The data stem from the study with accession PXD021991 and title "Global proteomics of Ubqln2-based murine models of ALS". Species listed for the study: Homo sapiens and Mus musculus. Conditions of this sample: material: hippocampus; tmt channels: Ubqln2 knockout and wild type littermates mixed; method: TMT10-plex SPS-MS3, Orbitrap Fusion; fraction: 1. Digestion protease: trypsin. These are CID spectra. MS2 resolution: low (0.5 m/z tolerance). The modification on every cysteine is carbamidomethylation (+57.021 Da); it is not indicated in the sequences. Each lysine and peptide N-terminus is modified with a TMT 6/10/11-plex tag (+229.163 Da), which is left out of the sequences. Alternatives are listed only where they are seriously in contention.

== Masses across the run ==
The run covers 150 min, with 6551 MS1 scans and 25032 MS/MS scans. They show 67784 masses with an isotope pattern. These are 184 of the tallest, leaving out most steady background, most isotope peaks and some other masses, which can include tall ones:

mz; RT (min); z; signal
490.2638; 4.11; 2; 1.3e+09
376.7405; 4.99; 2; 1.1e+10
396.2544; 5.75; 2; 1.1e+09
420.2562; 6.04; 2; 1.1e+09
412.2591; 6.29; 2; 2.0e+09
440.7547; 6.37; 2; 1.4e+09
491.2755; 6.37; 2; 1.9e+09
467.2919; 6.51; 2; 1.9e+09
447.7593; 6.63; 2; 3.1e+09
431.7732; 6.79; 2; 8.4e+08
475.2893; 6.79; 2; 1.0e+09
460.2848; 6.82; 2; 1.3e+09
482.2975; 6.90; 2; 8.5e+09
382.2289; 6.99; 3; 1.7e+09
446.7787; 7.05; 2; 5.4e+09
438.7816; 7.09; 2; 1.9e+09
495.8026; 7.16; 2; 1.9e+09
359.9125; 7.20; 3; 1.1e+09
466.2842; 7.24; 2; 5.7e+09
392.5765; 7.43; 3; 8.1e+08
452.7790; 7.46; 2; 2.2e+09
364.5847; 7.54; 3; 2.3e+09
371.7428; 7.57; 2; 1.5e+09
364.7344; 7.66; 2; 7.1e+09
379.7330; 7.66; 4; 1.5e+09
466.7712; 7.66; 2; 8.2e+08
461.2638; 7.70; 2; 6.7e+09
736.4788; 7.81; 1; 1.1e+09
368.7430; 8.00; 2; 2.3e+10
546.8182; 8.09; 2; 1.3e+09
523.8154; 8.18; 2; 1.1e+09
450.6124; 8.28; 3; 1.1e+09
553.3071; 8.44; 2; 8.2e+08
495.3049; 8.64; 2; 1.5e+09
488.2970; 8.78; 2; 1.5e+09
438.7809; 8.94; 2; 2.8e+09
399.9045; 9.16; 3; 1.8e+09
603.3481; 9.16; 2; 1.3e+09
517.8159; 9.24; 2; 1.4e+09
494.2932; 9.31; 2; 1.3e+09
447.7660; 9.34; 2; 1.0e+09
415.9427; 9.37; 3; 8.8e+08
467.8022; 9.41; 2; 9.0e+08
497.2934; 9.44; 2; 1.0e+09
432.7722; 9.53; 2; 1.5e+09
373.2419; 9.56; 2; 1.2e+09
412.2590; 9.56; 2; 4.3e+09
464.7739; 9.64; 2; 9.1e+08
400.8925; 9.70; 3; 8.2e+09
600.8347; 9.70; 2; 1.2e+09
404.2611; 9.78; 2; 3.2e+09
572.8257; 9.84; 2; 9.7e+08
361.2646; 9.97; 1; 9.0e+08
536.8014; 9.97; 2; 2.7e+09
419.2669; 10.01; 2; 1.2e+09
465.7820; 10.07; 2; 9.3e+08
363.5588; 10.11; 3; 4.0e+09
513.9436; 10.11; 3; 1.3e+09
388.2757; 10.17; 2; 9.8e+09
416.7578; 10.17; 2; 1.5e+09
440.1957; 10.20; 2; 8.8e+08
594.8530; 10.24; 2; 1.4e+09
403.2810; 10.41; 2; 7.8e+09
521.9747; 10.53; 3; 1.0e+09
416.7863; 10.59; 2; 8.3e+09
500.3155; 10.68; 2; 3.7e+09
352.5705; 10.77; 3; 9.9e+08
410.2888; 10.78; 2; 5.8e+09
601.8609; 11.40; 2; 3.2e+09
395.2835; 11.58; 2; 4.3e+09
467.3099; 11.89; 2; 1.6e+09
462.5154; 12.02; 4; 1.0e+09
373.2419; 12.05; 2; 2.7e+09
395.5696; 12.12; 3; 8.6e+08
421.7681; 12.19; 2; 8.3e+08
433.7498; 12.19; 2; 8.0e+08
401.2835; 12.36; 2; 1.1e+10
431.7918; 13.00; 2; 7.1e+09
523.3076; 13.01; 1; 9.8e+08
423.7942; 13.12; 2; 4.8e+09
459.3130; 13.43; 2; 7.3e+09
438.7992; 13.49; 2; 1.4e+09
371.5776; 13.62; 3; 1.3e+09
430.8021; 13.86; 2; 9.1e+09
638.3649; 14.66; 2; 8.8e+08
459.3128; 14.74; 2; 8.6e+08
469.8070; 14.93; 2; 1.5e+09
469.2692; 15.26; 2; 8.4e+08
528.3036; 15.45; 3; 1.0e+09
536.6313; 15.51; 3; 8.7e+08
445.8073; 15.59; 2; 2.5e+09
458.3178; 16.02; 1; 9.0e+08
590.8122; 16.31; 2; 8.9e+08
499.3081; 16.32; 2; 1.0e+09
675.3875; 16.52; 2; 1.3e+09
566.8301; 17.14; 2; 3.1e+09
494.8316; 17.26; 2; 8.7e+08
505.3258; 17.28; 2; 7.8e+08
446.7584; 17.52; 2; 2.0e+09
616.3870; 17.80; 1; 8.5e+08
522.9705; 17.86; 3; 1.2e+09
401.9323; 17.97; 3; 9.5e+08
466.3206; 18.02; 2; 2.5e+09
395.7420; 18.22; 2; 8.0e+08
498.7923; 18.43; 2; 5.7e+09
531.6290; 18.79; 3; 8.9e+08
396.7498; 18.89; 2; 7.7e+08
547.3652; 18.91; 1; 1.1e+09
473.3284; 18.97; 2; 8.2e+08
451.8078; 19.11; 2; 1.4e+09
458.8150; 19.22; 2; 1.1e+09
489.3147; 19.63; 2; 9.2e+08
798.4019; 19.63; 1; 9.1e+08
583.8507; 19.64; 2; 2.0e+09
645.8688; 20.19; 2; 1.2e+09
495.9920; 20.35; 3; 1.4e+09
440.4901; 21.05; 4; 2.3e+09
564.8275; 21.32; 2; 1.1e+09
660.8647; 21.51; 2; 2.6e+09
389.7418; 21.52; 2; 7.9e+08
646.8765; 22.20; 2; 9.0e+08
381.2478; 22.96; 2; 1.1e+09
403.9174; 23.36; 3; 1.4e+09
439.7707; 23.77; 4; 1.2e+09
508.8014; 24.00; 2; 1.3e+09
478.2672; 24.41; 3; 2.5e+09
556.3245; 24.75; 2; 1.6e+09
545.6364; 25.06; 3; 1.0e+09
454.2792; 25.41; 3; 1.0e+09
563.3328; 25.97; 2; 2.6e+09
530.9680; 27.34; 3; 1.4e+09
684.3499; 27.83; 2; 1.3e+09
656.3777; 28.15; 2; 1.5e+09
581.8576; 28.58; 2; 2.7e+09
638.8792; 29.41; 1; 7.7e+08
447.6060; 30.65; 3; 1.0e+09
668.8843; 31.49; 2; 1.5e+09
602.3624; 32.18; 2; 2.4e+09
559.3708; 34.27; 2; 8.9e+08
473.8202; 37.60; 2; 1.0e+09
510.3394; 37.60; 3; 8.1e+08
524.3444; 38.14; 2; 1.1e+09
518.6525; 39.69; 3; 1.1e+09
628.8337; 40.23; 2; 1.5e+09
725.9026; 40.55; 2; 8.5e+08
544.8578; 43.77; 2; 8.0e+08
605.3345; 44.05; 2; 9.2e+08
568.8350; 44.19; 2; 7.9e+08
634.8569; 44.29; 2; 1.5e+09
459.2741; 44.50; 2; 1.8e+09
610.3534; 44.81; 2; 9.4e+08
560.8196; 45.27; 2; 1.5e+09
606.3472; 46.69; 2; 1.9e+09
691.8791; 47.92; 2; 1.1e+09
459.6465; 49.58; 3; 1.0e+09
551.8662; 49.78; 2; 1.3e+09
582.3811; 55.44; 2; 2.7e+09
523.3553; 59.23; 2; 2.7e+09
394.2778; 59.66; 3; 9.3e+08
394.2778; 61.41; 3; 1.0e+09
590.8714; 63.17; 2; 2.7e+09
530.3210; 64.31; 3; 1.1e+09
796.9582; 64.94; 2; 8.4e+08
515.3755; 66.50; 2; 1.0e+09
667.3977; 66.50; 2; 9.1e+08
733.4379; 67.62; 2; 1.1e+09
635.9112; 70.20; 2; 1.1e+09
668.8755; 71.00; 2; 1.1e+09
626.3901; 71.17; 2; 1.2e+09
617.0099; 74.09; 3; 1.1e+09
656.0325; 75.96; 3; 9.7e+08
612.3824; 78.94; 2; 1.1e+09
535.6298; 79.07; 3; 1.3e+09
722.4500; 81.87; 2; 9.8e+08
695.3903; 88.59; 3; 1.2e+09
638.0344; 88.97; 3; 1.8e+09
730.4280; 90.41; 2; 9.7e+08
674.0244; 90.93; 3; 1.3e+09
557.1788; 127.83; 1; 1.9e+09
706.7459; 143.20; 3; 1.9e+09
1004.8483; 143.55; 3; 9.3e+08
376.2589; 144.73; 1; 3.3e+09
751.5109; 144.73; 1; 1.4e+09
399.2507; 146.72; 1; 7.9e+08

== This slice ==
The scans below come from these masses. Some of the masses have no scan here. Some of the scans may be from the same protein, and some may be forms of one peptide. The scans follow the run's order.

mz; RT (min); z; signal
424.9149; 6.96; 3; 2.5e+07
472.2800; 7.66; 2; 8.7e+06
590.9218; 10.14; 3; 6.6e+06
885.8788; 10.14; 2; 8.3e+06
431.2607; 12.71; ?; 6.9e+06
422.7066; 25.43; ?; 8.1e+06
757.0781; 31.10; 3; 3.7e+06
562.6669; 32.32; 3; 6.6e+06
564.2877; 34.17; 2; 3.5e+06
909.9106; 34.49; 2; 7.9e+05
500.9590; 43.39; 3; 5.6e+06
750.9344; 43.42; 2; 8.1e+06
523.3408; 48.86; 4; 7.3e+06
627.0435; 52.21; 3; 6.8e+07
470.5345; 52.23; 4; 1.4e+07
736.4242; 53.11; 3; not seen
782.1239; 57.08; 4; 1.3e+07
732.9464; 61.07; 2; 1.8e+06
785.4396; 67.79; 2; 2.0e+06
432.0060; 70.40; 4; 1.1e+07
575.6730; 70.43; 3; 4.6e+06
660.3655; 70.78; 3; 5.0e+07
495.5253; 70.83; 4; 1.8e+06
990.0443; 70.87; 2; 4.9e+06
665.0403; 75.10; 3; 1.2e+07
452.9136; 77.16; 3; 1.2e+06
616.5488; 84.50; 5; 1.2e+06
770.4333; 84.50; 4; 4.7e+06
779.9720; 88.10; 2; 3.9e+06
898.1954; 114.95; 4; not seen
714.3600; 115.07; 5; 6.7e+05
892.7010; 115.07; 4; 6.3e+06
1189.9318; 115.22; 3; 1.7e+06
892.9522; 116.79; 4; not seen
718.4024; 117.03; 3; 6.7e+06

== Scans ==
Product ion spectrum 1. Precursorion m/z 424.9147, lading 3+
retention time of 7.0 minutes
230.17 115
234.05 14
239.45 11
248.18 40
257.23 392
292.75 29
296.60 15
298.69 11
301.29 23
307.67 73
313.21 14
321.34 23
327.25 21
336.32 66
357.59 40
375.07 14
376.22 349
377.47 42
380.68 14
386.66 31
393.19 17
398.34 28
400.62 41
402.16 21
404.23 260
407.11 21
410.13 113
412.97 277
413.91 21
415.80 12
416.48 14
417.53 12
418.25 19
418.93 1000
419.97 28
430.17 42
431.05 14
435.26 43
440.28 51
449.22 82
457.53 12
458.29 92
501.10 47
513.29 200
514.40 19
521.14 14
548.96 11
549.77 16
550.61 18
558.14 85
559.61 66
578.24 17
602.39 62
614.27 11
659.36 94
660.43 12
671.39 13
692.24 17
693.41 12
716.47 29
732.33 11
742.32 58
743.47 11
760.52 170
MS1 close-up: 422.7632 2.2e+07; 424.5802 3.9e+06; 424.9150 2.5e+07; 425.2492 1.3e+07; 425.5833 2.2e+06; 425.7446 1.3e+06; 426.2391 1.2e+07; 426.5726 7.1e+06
Peak labels:
418.93 → parent-H2O+++
257.23 → y2++
376.22 → y1+
513.29 → y2+
659.36 → b5+
449.22 → b7++
307.67 → y3++
336.32 → y4++
602.39 → b4+
742.32 → b6-H2O+
430.17 → b2+
386.66 → y5++
301.29 → b1+
402.16 → a2+
514.40 → y2+ iso1
431.05 → b2+ iso1
660.43 → b5+ iso1
743.47 → b6-H2O+ iso1
Top hit: AEATGTHK
Match probability: 99%
Runners-up: nothing close
Source protein: Protein ELFN1 (Elfn1, Q8C8T7)

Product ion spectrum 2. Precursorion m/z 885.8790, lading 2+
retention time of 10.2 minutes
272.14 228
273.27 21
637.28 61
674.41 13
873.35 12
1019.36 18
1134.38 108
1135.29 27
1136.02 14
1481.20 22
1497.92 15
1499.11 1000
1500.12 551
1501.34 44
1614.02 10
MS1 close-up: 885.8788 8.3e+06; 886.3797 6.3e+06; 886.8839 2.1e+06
Peak labels:
272.14 → y2+
1134.38 → b8+
637.28 → y5+
1135.29 → b8+ iso1
1019.36 → b7+
674.41 → b4+
Top hit: GEEESEEDSYDPR
Match probability: 90%
Runners-up: nothing close
Source protein: Protein bassoon (Bsn, O88737)

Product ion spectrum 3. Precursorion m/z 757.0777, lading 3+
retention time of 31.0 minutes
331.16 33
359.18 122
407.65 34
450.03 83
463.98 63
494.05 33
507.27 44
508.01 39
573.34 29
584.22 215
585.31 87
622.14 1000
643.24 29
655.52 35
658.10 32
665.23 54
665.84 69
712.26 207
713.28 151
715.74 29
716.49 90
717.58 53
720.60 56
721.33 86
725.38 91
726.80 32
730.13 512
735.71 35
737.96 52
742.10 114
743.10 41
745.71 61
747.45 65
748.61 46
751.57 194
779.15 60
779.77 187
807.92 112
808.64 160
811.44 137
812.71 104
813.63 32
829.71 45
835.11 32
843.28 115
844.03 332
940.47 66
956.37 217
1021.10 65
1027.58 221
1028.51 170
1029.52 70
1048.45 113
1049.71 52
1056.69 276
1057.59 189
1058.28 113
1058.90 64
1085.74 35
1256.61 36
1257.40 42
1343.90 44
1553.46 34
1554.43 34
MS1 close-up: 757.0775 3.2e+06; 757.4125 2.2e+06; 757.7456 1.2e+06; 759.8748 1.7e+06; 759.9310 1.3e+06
Peak labels:
622.14 → b8++
730.13 → b10++
1027.58 → y10+
956.37 → y17++ or b15++
584.22 → y5+
712.26 → y7+
779.77 → b11++
1028.51 → y10+ iso1
811.44 → y8+
359.18 → y3+ or b1+
843.28 → b13++
1048.45 → b17++
807.92 → b12++
716.49 → b2+
585.31 → y5+ iso1
721.33 → b10-NH3++ or b10-H2O++
940.47 → y9+
463.98 → b4++
717.58 → b2+ iso1
507.27 → b5++
1256.61 → y13+
331.16 → a1+
Top hit: EKPLSGGDSEVGAPQPSR
Match probability: 99%
Runners-up: nothing close
Source protein: Protein bassoon (Bsn, O88737)

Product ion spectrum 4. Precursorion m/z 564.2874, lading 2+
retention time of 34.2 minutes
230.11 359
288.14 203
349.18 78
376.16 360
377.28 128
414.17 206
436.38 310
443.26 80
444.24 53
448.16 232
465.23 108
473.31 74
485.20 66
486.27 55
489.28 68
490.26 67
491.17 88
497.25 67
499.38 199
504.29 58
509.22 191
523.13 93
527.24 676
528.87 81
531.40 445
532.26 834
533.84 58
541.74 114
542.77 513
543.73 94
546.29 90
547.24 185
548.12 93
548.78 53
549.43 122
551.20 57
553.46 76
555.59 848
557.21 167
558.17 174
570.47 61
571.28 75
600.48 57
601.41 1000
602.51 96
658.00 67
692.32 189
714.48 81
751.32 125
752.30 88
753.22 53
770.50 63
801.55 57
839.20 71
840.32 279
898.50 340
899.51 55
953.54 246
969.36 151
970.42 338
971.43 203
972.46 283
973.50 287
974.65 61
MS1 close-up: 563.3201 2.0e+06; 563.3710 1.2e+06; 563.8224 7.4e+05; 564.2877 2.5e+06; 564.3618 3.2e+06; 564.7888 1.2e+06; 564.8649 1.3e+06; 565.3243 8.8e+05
Peak labels:
555.59 → parent-H2O++
376.16 → y6++
436.38 → y3+
953.54 → b6+
448.16 → b2+
692.32 → b4+
547.24 → y4-H2O+
751.32 → y6+
349.18 → a1+
Top hit: FADEFNR
Match probability: 90%
Runners-up: nothing close
Source protein: Serine hydrolase BPHL (Bphl, Q8R164)

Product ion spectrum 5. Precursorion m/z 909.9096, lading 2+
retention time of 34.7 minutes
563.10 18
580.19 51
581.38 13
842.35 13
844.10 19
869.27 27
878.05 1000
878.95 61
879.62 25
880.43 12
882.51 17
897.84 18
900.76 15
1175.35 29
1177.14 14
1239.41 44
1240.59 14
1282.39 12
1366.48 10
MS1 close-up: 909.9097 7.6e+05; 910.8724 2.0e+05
Peak labels:
1239.41 → b9+
1240.59 → b9+ iso1
Top hit: M(ox)CAALNSMDQYGGR
Match probability: 30%
Runners-up: MCAALNSM(ox)DQYGGR 25%
The peaks do not settle the modification site.
Source protein: Protein bassoon (Bsn, O88737), if the peptide is right

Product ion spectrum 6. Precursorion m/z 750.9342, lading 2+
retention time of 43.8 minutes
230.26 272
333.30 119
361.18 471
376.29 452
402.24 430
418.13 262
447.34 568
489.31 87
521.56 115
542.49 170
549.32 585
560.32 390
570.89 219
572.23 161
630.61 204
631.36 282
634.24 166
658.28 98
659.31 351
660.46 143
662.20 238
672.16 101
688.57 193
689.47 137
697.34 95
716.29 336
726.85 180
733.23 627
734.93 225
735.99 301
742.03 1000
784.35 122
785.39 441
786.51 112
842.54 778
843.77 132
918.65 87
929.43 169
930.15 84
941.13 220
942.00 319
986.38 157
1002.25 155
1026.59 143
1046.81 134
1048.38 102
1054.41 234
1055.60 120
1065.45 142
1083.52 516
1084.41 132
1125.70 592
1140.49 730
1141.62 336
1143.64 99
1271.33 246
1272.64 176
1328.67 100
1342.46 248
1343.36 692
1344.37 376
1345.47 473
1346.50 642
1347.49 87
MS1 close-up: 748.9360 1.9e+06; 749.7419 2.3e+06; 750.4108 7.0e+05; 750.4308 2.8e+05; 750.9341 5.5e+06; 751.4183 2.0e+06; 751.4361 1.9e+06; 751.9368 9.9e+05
Peak labels:
742.03 → parent-H2O++
842.54 → y7+
1140.49 → y11+
447.34 → y2+
1083.52 → y10+
361.18 → b1+
376.29 → y1+
785.39 → y6+
560.32 → y3+
659.31 → b5+
716.29 → b6+
1141.62 → y11+ iso1
631.36 → y4+
418.13 → b2+
1054.41 → b10+
570.89 → y11++
542.49 → y10++
929.43 → y8+
572.23 → b4+
986.38 → y9+
660.46 → b5+ iso1
1084.41 → y10+ iso1
1055.60 → b10+ iso1
333.30 → a1+
786.51 → y6+ iso1
Top hit: MGPGSGPGALAK
Match probability: 99%
Runners-up: nothing close
Source protein: Protein bassoon (Bsn, O88737)

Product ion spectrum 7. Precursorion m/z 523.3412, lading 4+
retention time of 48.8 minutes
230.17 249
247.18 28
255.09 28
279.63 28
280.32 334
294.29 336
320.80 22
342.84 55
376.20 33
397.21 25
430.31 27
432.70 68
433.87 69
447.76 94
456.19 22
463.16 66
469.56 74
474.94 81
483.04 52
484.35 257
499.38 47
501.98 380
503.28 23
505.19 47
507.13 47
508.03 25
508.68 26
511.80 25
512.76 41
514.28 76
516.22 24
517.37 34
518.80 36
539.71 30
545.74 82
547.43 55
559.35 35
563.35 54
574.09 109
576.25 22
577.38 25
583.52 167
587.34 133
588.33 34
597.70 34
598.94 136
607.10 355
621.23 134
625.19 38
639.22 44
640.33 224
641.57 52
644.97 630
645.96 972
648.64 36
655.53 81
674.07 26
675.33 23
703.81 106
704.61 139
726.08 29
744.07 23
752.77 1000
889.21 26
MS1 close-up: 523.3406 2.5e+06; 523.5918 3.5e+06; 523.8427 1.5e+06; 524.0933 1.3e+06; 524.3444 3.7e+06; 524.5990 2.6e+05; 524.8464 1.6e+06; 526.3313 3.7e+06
Peak labels:
752.77 → y12++
501.98 → y12+++
607.10 → b11+++
294.29 → b1++
484.35 → b7+++
640.33 → y6+
583.52 → b10+++
598.94 → y9++
587.34 → b1+
703.81 → y11++
447.76 → b4++
545.74 → b9+++
655.53 → y10++
547.43 → b6++
563.35 → y8++
499.38 → y7++
588.33 → b1+ iso1
726.08 → b7++
320.80 → y6++
456.19 → y4+
Top hit: KPPLAQKPSIAPR
Match probability: 99%
Runners-up: nothing close
Source protein: Huntingtin-interacting protein 1-related protein (Hip1r, Q9JKY5)

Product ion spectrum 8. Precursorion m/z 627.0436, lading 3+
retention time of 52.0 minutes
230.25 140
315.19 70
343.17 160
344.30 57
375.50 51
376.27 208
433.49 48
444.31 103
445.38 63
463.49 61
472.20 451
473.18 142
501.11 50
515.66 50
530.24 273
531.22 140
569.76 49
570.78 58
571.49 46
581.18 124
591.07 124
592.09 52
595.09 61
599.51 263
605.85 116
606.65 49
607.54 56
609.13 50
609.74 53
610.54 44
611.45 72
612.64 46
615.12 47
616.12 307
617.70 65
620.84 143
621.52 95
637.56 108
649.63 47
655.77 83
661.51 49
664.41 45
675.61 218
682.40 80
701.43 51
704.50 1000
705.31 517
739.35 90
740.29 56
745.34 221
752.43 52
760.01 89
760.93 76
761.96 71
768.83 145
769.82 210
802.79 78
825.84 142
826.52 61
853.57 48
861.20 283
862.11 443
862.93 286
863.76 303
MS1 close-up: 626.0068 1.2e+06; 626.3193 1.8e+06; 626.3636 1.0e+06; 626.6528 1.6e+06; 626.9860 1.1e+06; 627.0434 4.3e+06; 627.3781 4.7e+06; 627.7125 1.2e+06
Peak labels:
704.50 → y13++
472.20 → b2+
530.24 → y3+
599.51 → y11++
675.61 → b12++
376.27 → y1+
343.17 → b1+
768.83 → y14++
473.18 → b2+ iso1
444.31 → a2+
739.35 → b5+
760.01 → y14-H2O++
655.77 → y12++
682.40 → b4+
315.19 → a1+
570.78 → y10++
740.29 → b5+ iso1
752.43 → b14++
664.41 → b4-H2O+
Top hit: LEPLGPGGVSGRPGK
Match probability: 99%
Runners-up: nothing close
Source protein: Protein bassoon (Bsn, O88737)

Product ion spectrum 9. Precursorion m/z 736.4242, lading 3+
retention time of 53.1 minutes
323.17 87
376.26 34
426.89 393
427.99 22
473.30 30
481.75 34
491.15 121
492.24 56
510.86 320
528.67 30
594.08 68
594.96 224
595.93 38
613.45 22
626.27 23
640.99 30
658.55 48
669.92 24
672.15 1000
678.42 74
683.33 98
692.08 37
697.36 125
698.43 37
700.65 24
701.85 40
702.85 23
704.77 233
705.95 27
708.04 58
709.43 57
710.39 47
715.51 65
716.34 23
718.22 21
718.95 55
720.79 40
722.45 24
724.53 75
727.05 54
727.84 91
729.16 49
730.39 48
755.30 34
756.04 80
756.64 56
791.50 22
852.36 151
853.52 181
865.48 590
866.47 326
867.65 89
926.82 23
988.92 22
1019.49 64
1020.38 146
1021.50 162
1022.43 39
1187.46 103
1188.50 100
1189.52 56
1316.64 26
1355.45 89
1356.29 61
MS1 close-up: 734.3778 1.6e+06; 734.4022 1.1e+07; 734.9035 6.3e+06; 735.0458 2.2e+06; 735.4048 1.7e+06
Peak labels:
672.15 → y12++
865.48 → b7+
426.89 → y6++
866.47 → b7+ iso1
594.96 → y10++
852.36 → y6+
1020.38 → y8+
697.36 → b5+
1187.46 → b11+
1355.45 → b13+
756.04 → y14++
678.42 → b13++
1019.49 → b9+
1356.29 → b13+ iso1
698.43 → b5+ iso1
376.26 → y1+
755.30 → y5+
626.27 → b4+
791.50 → y15++
Top hit: EAPVAPAPGPAPAPPPGQK
Match probability: 99%
Runners-up: nothing close
Source protein: Protein bassoon (Bsn, O88737)

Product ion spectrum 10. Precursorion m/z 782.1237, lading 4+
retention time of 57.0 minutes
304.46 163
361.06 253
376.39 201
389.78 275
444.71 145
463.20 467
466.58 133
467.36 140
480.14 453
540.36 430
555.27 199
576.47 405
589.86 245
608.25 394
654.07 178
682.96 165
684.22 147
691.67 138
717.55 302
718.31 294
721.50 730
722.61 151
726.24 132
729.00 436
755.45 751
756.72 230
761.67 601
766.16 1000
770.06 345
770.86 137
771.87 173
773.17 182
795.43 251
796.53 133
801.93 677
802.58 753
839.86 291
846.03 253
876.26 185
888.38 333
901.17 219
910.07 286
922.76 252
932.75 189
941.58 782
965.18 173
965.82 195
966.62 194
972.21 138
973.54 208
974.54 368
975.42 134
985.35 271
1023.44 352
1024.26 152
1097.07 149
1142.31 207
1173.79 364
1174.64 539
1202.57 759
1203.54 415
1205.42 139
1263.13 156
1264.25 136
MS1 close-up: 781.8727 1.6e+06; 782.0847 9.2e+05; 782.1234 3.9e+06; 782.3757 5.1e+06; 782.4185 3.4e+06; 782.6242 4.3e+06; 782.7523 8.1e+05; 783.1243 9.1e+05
Peak labels:
1202.57 → y21++
721.50 → b4+
801.93 → y21+++
480.14 → b2+
540.36 → b8++
608.25 → b3+
1173.79 → y20++
1023.44 → y17++
839.86 → y22+++
910.07 → y15++
389.78 → b5++
846.03 → y14++
361.06 → y3+
589.86 → b9++
555.27 → y5+
654.07 → b10++
1263.13 → y10+
722.61 → b4+ iso1
1097.07 → y18++
972.21 → y8+
1264.25 → y10+ iso1
Top hit: IHQIGPGM(ox)VQQIQSVCMECQGHGER via the M+1 peak
Match probability: 70%
Runners-up: IHQIGPGM(ox)VQQ(deam)IQSVCMECQGHGER 5%; IHQIGPGM(ox)VQ(deam)QIQSVCMECQGHGER 5%; IHQIGPGM(ox)VQQIQSVCMECQ(deam)GHGER 5%
Source protein: DnaJ homolog subfamily A member 1 (Dnaja1, P63037)

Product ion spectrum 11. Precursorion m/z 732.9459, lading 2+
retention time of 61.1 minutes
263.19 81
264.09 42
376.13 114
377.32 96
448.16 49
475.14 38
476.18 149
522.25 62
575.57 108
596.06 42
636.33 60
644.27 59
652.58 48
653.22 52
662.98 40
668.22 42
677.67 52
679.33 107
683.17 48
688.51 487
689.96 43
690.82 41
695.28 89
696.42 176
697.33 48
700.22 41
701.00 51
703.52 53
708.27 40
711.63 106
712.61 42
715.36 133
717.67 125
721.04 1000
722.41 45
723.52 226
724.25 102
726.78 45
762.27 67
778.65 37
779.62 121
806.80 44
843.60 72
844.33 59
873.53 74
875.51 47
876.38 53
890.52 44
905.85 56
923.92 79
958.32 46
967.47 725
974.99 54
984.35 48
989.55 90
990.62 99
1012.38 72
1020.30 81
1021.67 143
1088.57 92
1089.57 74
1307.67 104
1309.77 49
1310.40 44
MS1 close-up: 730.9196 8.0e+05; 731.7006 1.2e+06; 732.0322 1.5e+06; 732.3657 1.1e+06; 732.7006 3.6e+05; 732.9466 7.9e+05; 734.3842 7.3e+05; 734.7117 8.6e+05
Peak labels:
688.51 → y4-NH3+
476.18 → b2+
376.13 → y1+
575.57 → b3+
724.25 → parent-H2O++
990.62 → b7+
1088.57 → y8+
989.55 → y7+
873.53 → y6-NH3+
843.60 → b6-H2O+
844.33 → b6-NH3+
703.52 → b4+
448.16 → a2+
890.52 → y6+
475.14 → y2+
Top hit: FVVQGTEVK
Match probability: 99%
Runners-up: nothing close
Source protein: Protein BEX4 (Bex4, Q9CWT2)

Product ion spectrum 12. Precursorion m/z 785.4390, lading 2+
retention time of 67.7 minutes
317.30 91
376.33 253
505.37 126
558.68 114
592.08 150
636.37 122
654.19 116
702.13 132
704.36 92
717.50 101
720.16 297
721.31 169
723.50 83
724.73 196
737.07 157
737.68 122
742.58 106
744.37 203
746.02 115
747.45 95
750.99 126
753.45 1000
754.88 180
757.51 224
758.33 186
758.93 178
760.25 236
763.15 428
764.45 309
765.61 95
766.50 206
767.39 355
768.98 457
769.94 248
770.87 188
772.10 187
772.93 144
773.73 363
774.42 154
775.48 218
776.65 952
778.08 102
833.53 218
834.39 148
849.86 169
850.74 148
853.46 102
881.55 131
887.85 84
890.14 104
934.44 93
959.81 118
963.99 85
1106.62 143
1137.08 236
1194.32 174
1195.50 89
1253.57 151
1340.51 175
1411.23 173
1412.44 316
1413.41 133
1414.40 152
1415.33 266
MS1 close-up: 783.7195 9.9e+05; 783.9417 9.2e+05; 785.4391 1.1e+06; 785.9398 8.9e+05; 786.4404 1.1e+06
Peak labels:
776.65 → parent-H2O++
376.33 → y1+
833.53 → b5+
1253.57 → y8+
834.39 → b5+ iso1
1106.62 → y7+
505.37 → y2+
737.68 → y4+
636.37 → y3+
934.44 → b6+
317.30 → b1+
Top hit: SFQQLTMEK
Match probability: 99%
Runners-up: nothing close
Source protein: Transforming acidic coiled-coil-containing protein 1 (Tacc1, Q6Y685)

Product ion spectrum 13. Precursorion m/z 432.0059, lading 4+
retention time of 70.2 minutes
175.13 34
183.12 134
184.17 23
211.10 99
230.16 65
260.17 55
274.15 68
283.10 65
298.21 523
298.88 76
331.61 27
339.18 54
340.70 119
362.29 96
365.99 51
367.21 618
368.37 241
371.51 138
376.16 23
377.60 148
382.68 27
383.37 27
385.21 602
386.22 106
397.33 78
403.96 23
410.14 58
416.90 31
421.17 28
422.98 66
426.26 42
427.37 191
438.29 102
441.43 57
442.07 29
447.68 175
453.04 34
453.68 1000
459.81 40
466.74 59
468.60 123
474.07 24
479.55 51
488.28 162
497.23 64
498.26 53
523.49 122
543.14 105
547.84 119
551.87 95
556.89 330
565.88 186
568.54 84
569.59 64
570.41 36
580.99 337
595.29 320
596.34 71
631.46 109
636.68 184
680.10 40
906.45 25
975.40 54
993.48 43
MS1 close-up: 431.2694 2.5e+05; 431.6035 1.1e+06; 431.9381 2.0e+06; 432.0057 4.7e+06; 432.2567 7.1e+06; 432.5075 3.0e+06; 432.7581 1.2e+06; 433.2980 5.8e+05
Peak labels:
453.68 → b6++ or y12+++
367.21 → b1+ or y6++
385.21 → y3+
298.21 → y5++
580.99 → y10++
556.89 → b8-H2O++
595.29 → y5+
565.88 → b8++
447.68 → b10+++ or y12-H2O+++
488.28 → b7-H2O++
377.60 → b8+++
523.49 → y9++
340.70 → b4++
631.46 → y11++
386.22 → y3+ iso1
397.33 → b5++
596.34 → y5+ iso1
497.23 → b7++
466.74 → y8++
339.18 → a1+
993.48 → b7+
175.13 → y1+
906.45 → b6+
Top hit: HPTDLLSHPLPLR
Match probability: 99%
Runners-up: nothing close
Source protein: Protein bassoon (Bsn, O88737)

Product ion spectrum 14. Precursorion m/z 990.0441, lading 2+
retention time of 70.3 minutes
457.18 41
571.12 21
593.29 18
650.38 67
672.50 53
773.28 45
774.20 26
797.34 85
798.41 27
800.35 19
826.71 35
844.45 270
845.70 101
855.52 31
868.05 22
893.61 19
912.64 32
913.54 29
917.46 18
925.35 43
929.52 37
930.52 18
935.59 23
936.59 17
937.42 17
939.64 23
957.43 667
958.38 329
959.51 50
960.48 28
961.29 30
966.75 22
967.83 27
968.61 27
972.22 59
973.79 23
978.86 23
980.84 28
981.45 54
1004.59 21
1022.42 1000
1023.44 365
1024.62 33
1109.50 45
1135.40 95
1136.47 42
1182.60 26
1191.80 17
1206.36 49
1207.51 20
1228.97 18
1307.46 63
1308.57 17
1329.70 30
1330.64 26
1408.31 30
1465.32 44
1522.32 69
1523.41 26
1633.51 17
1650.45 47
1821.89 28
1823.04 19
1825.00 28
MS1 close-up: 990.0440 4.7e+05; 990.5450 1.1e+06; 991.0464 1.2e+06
Peak labels:
1022.42 → y8+
957.43 → b8+
1023.44 → y8+ iso1
958.38 → b8+ iso1
844.45 → b7+
1135.40 → y9+
797.34 → y5+
650.38 → y4+
1307.46 → y11+
773.28 → b6+
925.35 → y7+
1136.47 → y9+ iso1
457.18 → b2+
929.52 → a8+
1329.70 → b12+
798.41 → y5+ iso1
774.20 → b6+ iso1
1330.64 → b12+ iso1
1182.60 → b11+
571.12 → b4+
593.29 → y3+
1308.57 → y11+ iso1
Top hit: VQGGTTAIPGAFGCGK
Match probability: 99%
Runners-up: nothing close
Source protein: V-type proton ATPase catalytic subunit A (Atp6v1a, P50516)

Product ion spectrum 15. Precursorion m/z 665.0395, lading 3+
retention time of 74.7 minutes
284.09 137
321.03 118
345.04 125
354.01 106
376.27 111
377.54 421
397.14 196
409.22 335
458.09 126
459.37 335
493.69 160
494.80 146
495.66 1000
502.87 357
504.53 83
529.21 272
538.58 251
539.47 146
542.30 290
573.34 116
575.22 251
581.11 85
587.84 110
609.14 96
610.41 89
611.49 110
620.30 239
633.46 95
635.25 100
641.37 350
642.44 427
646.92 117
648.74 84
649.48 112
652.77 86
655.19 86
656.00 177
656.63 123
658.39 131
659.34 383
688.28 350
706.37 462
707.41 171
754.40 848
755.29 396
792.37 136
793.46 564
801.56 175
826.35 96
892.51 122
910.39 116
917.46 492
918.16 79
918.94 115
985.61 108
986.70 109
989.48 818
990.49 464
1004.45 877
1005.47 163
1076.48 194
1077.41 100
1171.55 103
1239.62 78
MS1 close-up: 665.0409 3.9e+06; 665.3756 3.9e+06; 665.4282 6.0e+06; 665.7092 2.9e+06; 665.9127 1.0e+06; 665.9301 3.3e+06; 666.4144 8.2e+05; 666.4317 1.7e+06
Peak labels:
495.66 → y9++
1004.45 → b7+
754.40 → b5+
989.48 → y9+
793.46 → y7+
917.46 → b6+
990.49 → y9+ iso1
706.37 → y6+
755.29 → b5+ iso1
659.34 → parent-H2O+++
502.87 → b7++
641.37 → b4+
409.22 → y3+
459.37 → b6++
542.30 → b3+
620.30 → y11++
397.14 → y7++ or b2-NH3+
1076.48 → y10+
707.41 → y6+ iso1
1005.47 → b7+ iso1
892.51 → y8+
1077.41 → y10+ iso1
1239.62 → y11+
Top hit: SPQVLYSPVSPLSPHR
Match probability: 99%
Runners-up: nothing close
Source protein: Protein bassoon (Bsn, O88737)

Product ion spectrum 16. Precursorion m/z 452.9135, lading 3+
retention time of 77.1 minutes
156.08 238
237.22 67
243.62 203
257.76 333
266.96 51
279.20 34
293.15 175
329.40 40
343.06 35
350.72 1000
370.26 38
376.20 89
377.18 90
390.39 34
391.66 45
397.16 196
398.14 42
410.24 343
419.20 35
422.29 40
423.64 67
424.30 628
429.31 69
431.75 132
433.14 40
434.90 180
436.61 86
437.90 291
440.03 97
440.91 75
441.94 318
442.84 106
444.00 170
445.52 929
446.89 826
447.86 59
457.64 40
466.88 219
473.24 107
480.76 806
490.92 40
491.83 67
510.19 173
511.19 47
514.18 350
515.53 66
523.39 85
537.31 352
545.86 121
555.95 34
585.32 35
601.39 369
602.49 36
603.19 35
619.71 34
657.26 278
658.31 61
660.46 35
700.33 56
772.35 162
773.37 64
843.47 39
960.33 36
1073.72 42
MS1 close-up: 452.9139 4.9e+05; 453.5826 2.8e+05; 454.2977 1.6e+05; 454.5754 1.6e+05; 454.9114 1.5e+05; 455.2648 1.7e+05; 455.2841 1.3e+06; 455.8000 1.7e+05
Peak labels:
350.72 → b4++
446.89 → parent-H2O+++
480.76 → b6++
424.30 → b5++
601.39 → b8++
537.31 → b7++
514.18 → b2+
257.76 → b2++
657.26 → y5+
156.08 → y1+
397.16 → y3+
293.15 → b3++
510.19 → y4+
772.35 → y6+
377.18 → b1+
773.37 → y6+ iso1
658.31 → y5+ iso1
700.33 → b4+
511.19 → y4+ iso1
398.14 → y3+ iso1
422.29 → y7++
490.92 → y8++
843.47 → y7+
960.33 → b6+
585.32 → b3+
Top hit: FHADFLLQH
Match probability: 99%
Runners-up: nothing close
Source protein: Serine hydrolase BPHL (Bphl, Q8R164)

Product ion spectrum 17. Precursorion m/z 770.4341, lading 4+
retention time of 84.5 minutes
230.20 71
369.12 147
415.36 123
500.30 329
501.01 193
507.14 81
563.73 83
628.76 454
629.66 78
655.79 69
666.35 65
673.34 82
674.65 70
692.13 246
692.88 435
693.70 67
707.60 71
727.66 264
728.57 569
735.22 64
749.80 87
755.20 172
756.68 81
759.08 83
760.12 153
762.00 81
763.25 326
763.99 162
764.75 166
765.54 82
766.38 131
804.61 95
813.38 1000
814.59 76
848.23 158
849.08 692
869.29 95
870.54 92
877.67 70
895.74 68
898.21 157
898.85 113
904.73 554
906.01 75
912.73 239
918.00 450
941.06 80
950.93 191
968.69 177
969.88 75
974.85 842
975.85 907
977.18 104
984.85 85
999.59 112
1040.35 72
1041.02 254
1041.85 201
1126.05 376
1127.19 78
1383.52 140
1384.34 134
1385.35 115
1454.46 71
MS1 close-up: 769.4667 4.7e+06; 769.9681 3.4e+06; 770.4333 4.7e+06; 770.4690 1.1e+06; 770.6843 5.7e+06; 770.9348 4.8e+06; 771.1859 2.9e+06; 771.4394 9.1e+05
Peak labels:
813.38 → y5+ or y13++
975.85 → b18++
628.76 → b10++
692.88 → y10++
1126.05 → y19++
500.30 → y6++
763.25 → b13++
1041.02 → b19++
912.73 → y15++
369.12 → y3+
1383.52 → y10+
1384.34 → y10+ iso1
415.36 → b6++
999.59 → y6+
977.18 → y16++
563.73 → b9++
673.34 → b5+
Top hit: VGSSLRPSLEAQAVAPSAEWSKPPR
Match probability: 99%
Runners-up: nothing close
Source protein: Protein bassoon (Bsn, O88737)

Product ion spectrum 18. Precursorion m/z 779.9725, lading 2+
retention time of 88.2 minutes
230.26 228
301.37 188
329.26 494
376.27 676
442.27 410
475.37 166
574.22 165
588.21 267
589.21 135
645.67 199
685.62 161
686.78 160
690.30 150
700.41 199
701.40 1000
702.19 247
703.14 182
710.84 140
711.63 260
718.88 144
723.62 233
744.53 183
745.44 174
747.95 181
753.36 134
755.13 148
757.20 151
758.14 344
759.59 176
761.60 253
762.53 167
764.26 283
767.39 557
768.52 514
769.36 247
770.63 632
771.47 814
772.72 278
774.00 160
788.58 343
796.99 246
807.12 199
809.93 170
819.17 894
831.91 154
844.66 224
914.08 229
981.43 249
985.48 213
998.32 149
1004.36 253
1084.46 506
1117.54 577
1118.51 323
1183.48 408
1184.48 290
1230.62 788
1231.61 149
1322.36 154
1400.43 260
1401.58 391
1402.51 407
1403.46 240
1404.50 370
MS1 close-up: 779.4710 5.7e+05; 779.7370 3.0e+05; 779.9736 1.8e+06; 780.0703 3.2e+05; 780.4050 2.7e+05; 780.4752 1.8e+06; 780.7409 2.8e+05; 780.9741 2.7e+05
Peak labels:
1230.62 → y10+
376.27 → y1+
770.63 → parent-H2O++
1117.54 → y9+
329.26 → b1+
442.27 → b2+
1183.48 → b10+
1118.51 → y9+ iso1
1184.48 → b10+ iso1
1004.36 → y8+
690.30 → y5+
1231.61 → y10+ iso1
Top hit: VLLCGPLGSGK
Match probability: 99%
Runners-up: nothing close
Source protein: Adenylate kinase 8 (Ak8, Q32M07)

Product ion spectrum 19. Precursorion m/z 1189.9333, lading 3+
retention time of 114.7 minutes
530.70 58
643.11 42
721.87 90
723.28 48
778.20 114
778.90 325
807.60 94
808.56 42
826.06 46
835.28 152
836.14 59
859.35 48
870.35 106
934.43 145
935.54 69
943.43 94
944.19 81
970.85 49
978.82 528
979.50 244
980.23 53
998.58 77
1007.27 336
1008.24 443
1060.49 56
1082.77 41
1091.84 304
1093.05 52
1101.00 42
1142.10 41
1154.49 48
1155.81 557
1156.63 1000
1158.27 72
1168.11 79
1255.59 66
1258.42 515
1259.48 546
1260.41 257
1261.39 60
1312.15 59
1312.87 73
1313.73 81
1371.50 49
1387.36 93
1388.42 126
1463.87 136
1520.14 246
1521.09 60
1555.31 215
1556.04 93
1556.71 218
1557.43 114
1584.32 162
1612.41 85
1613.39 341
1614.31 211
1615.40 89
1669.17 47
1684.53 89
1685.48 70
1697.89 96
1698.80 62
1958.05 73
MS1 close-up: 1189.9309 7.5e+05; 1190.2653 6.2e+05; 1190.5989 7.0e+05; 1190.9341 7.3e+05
Peak labels:
1155.81 → b20++
978.82 → b16++
1258.42 → y13+
1613.39 → y32++
1007.27 → y21++ or b17++
1520.14 → b28++
1555.31 → y16+ or b12+
835.28 → a6+ or b13++
778.20 → y16++ or b12++
1387.36 → y14+
1556.04 → y31-NH3++ or y31-H2O++
721.87 → b11++
1612.41 → y17+
1312.15 → b23++
530.70 → y11++
643.11 → y6+
Top hit: LPHNATTGYEELLSEAGPAEPTDSSGALQGGLR
Match probability: 90%
Runners-up: nothing close
Source protein: Protein bassoon (Bsn, O88737)

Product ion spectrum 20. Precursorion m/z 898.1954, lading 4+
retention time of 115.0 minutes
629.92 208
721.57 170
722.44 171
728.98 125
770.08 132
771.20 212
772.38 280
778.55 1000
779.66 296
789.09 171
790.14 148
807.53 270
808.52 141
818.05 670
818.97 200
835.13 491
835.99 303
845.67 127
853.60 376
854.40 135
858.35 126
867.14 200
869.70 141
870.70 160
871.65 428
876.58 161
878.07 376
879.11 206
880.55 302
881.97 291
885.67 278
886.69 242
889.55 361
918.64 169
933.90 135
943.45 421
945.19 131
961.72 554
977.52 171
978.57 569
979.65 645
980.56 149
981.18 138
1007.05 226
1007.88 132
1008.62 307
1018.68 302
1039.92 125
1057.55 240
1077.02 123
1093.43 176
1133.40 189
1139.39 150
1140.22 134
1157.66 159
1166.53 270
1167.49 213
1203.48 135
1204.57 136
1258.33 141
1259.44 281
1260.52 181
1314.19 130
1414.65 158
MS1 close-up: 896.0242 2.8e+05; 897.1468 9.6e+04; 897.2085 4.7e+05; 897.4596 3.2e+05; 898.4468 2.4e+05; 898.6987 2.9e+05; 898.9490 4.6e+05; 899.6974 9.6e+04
Peak labels:
778.55 → b12++
818.05 → y17++
978.57 → b16++
961.72 → y20++
835.13 → b13++
943.45 → b15++
853.60 → y18++
1166.53 → b20++ or b9-H2O+
1007.05 → b17++
1414.65 → y28++ or a11+
1139.39 → y23++
1203.48 → y24++
858.35 → y9+
Top hit: LPHNATTGYEELLSEAGPAEPTDSSGALQGGLR with a sodium ion in place of a proton (+21.982 Da) (unlocalised)
Match probability: 40%
Runners-up: nothing close
Source protein: Protein bassoon (Bsn, O88737), if the peptide is right

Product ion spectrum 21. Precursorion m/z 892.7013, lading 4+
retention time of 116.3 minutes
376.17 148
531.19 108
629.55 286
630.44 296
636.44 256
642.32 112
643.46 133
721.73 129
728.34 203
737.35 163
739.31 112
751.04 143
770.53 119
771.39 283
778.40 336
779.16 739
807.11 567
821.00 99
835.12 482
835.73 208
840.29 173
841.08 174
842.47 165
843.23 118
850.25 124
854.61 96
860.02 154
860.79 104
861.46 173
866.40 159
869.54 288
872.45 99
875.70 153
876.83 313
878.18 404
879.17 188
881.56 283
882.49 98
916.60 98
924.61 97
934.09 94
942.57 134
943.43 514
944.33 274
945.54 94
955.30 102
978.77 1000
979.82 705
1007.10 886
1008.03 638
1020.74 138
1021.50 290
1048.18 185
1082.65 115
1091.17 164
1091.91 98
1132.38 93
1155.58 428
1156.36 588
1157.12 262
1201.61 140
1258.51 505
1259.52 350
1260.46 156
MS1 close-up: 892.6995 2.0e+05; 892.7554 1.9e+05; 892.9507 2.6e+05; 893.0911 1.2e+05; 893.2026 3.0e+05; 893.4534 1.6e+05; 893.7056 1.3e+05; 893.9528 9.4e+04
Same neutral mass as scan 19, at another charge, but 2 min later. Shared peaks include that scan's b16++, b20++, y6+ and y13+.
Peak labels:
978.77 → b16++
1007.10 → y21++ or b17++
807.11 → y17++
943.43 → b15++
1258.51 → y13+
835.12 → b13++
1155.58 → b20++
1259.52 → y13+ iso1
778.40 → y16++ or b12++
1021.50 → b8+
771.39 → y8+
842.47 → y18++
1091.17 → b19++
643.46 → y6+
Top hit: LPHNATTGYEELLSEAGPAEPTDSSGALQGGLR
Match probability: 90%
Runners-up: nothing close
Source protein: Protein bassoon (Bsn, O88737)

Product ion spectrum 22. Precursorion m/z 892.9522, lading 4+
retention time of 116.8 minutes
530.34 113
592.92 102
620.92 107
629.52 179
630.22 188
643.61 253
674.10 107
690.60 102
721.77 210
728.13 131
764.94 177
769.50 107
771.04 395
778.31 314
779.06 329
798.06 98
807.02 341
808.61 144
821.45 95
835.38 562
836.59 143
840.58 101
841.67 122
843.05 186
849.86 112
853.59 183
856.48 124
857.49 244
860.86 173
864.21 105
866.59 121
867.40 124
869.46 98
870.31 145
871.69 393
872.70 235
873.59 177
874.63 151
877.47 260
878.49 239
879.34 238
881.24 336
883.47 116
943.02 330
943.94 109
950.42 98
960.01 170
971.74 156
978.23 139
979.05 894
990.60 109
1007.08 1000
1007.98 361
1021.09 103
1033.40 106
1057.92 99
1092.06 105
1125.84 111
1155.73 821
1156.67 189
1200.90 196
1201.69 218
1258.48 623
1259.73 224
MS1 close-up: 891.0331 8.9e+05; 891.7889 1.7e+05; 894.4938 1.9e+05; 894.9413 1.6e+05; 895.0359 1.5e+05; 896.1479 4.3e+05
Peak labels:
1007.08 → y21++ or b17++
1155.73 → b20++
1258.48 → y13+
835.38 → b13++ or a6+
771.04 → y8+
807.02 → y17++
943.02 → b15++
778.31 → y16++ or b12++
721.77 → b11++
530.34 → y5+
592.92 → b9++
950.42 → y20++
Top hit: LPHNATTGYEELLSEAGPAEPTDSSGALQGGLR via the M+1 peak
Match probability: 90%
Runners-up: nothing close
Source protein: Protein bassoon (Bsn, O88737)

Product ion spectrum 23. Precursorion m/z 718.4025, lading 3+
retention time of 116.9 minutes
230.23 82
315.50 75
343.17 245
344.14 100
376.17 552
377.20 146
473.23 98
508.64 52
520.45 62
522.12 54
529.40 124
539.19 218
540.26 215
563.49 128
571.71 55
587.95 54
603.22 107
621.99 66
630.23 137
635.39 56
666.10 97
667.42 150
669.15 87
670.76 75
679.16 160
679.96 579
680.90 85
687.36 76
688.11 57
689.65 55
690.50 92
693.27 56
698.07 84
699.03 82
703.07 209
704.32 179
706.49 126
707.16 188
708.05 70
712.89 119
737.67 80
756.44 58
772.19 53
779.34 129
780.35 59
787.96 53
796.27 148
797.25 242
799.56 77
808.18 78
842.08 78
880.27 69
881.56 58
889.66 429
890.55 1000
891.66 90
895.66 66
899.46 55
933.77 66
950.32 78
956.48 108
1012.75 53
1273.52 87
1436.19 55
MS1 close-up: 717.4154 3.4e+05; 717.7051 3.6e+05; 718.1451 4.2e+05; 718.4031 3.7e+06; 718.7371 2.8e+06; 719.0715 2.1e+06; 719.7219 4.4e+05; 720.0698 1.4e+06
Peak labels:
376.17 → y1+
889.66 → b14++
343.17 → b1+
539.19 → y2+
679.16 → b11++
667.42 → y3+
796.27 → y4+
377.20 → y1+ iso1
630.23 → b10++
779.34 → y4-NH3+
563.49 → b9-H2O++
603.22 → b3+
880.27 → b14-H2O++
780.35 → y4-NH3+ iso1
635.39 → y9++
522.12 → y2-NH3+
Top hit: IPYLPAATSDVEQYK
Match probability: 99%
Runners-up: nothing close
Source protein: Protein ELFN1 (Elfn1, Q8C8T7)

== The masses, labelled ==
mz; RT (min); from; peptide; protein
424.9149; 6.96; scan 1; AEATGTHK; Elfn1
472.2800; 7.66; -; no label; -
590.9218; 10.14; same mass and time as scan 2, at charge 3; GEEESEEDSYDPR; Bsn
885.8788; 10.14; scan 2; GEEESEEDSYDPR; Bsn
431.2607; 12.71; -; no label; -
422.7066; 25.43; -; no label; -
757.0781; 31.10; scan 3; EKPLSGGDSEVGAPQPSR; Bsn
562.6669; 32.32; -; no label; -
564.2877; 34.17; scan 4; FADEFNR; Bphl
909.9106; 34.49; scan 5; M(ox)CAALNSMDQYGGR (only a guess); Bsn, if the peptide is right
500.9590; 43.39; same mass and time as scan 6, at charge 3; MGPGSGPGALAK; Bsn
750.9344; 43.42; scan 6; MGPGSGPGALAK; Bsn
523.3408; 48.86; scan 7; KPPLAQKPSIAPR; Hip1r
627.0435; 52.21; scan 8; LEPLGPGGVSGRPGK; Bsn
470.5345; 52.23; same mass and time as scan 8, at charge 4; LEPLGPGGVSGRPGK; Bsn
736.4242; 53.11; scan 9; EAPVAPAPGPAPAPPPGQK; Bsn
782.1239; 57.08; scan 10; IHQIGPGM(ox)VQQIQSVCMECQGHGER via the M+1 peak (modification uncertain); Dnaja1
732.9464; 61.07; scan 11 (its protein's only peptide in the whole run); FVVQGTEVK; Bex4 (rests on one peptide)
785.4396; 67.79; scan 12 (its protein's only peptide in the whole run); SFQQLTMEK; Tacc1 (rests on one peptide)
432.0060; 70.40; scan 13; HPTDLLSHPLPLR; Bsn
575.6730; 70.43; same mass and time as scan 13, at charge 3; HPTDLLSHPLPLR; Bsn
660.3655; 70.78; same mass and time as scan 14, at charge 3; VQGGTTAIPGAFGCGK; Atp6v1a
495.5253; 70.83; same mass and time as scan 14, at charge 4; VQGGTTAIPGAFGCGK; Atp6v1a
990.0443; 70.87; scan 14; VQGGTTAIPGAFGCGK; Atp6v1a
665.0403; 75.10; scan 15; SPQVLYSPVSPLSPHR; Bsn
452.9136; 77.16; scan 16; FHADFLLQH; Bphl
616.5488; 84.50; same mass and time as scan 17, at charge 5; VGSSLRPSLEAQAVAPSAEWSKPPR; Bsn
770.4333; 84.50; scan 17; VGSSLRPSLEAQAVAPSAEWSKPPR; Bsn
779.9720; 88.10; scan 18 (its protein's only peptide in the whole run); VLLCGPLGSGK; Ak8 (rests on one peptide)
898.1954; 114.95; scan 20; LPHNATTGYEELLSEAGPAEPTDSSGALQGGLR + a sodium ion in place of a proton (+21.982 Da) (site open) (only a guess); Bsn, if the peptide is right
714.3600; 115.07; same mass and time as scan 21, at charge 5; LPHNATTGYEELLSEAGPAEPTDSSGALQGGLR; Bsn
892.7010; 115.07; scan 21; LPHNATTGYEELLSEAGPAEPTDSSGALQGGLR; Bsn
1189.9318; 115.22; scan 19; LPHNATTGYEELLSEAGPAEPTDSSGALQGGLR; Bsn
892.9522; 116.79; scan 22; LPHNATTGYEELLSEAGPAEPTDSSGALQGGLR via the M+1 peak; Bsn
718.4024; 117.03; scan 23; IPYLPAATSDVEQYK; Elfn1

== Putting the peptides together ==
- Scans 1 and 23: 2 peptides of Protein ELFN1 (Elfn1, Q8C8T7). These scans cover residues 496-510 and 655-662 of its 828 residues.
- Scans 2, 3, 6, 8, 9, 13, 15, 17, 19, 21 and 22: 9 peptides of Protein bassoon (Bsn, O88737). These scans cover residues 418-429, 740-764, 907-939, 1456-1473, 2052-2064, 2325-2343, 2799-2814, 3263-3277 and 3297-3309 of its 3942 residues. Scans 5 and 20 may belong here too.
- Scans 4 and 16: 2 peptides of Serine hydrolase BPHL (Bphl, Q8R164). These scans cover residues 250-258 and 278-284 of its 291 residues.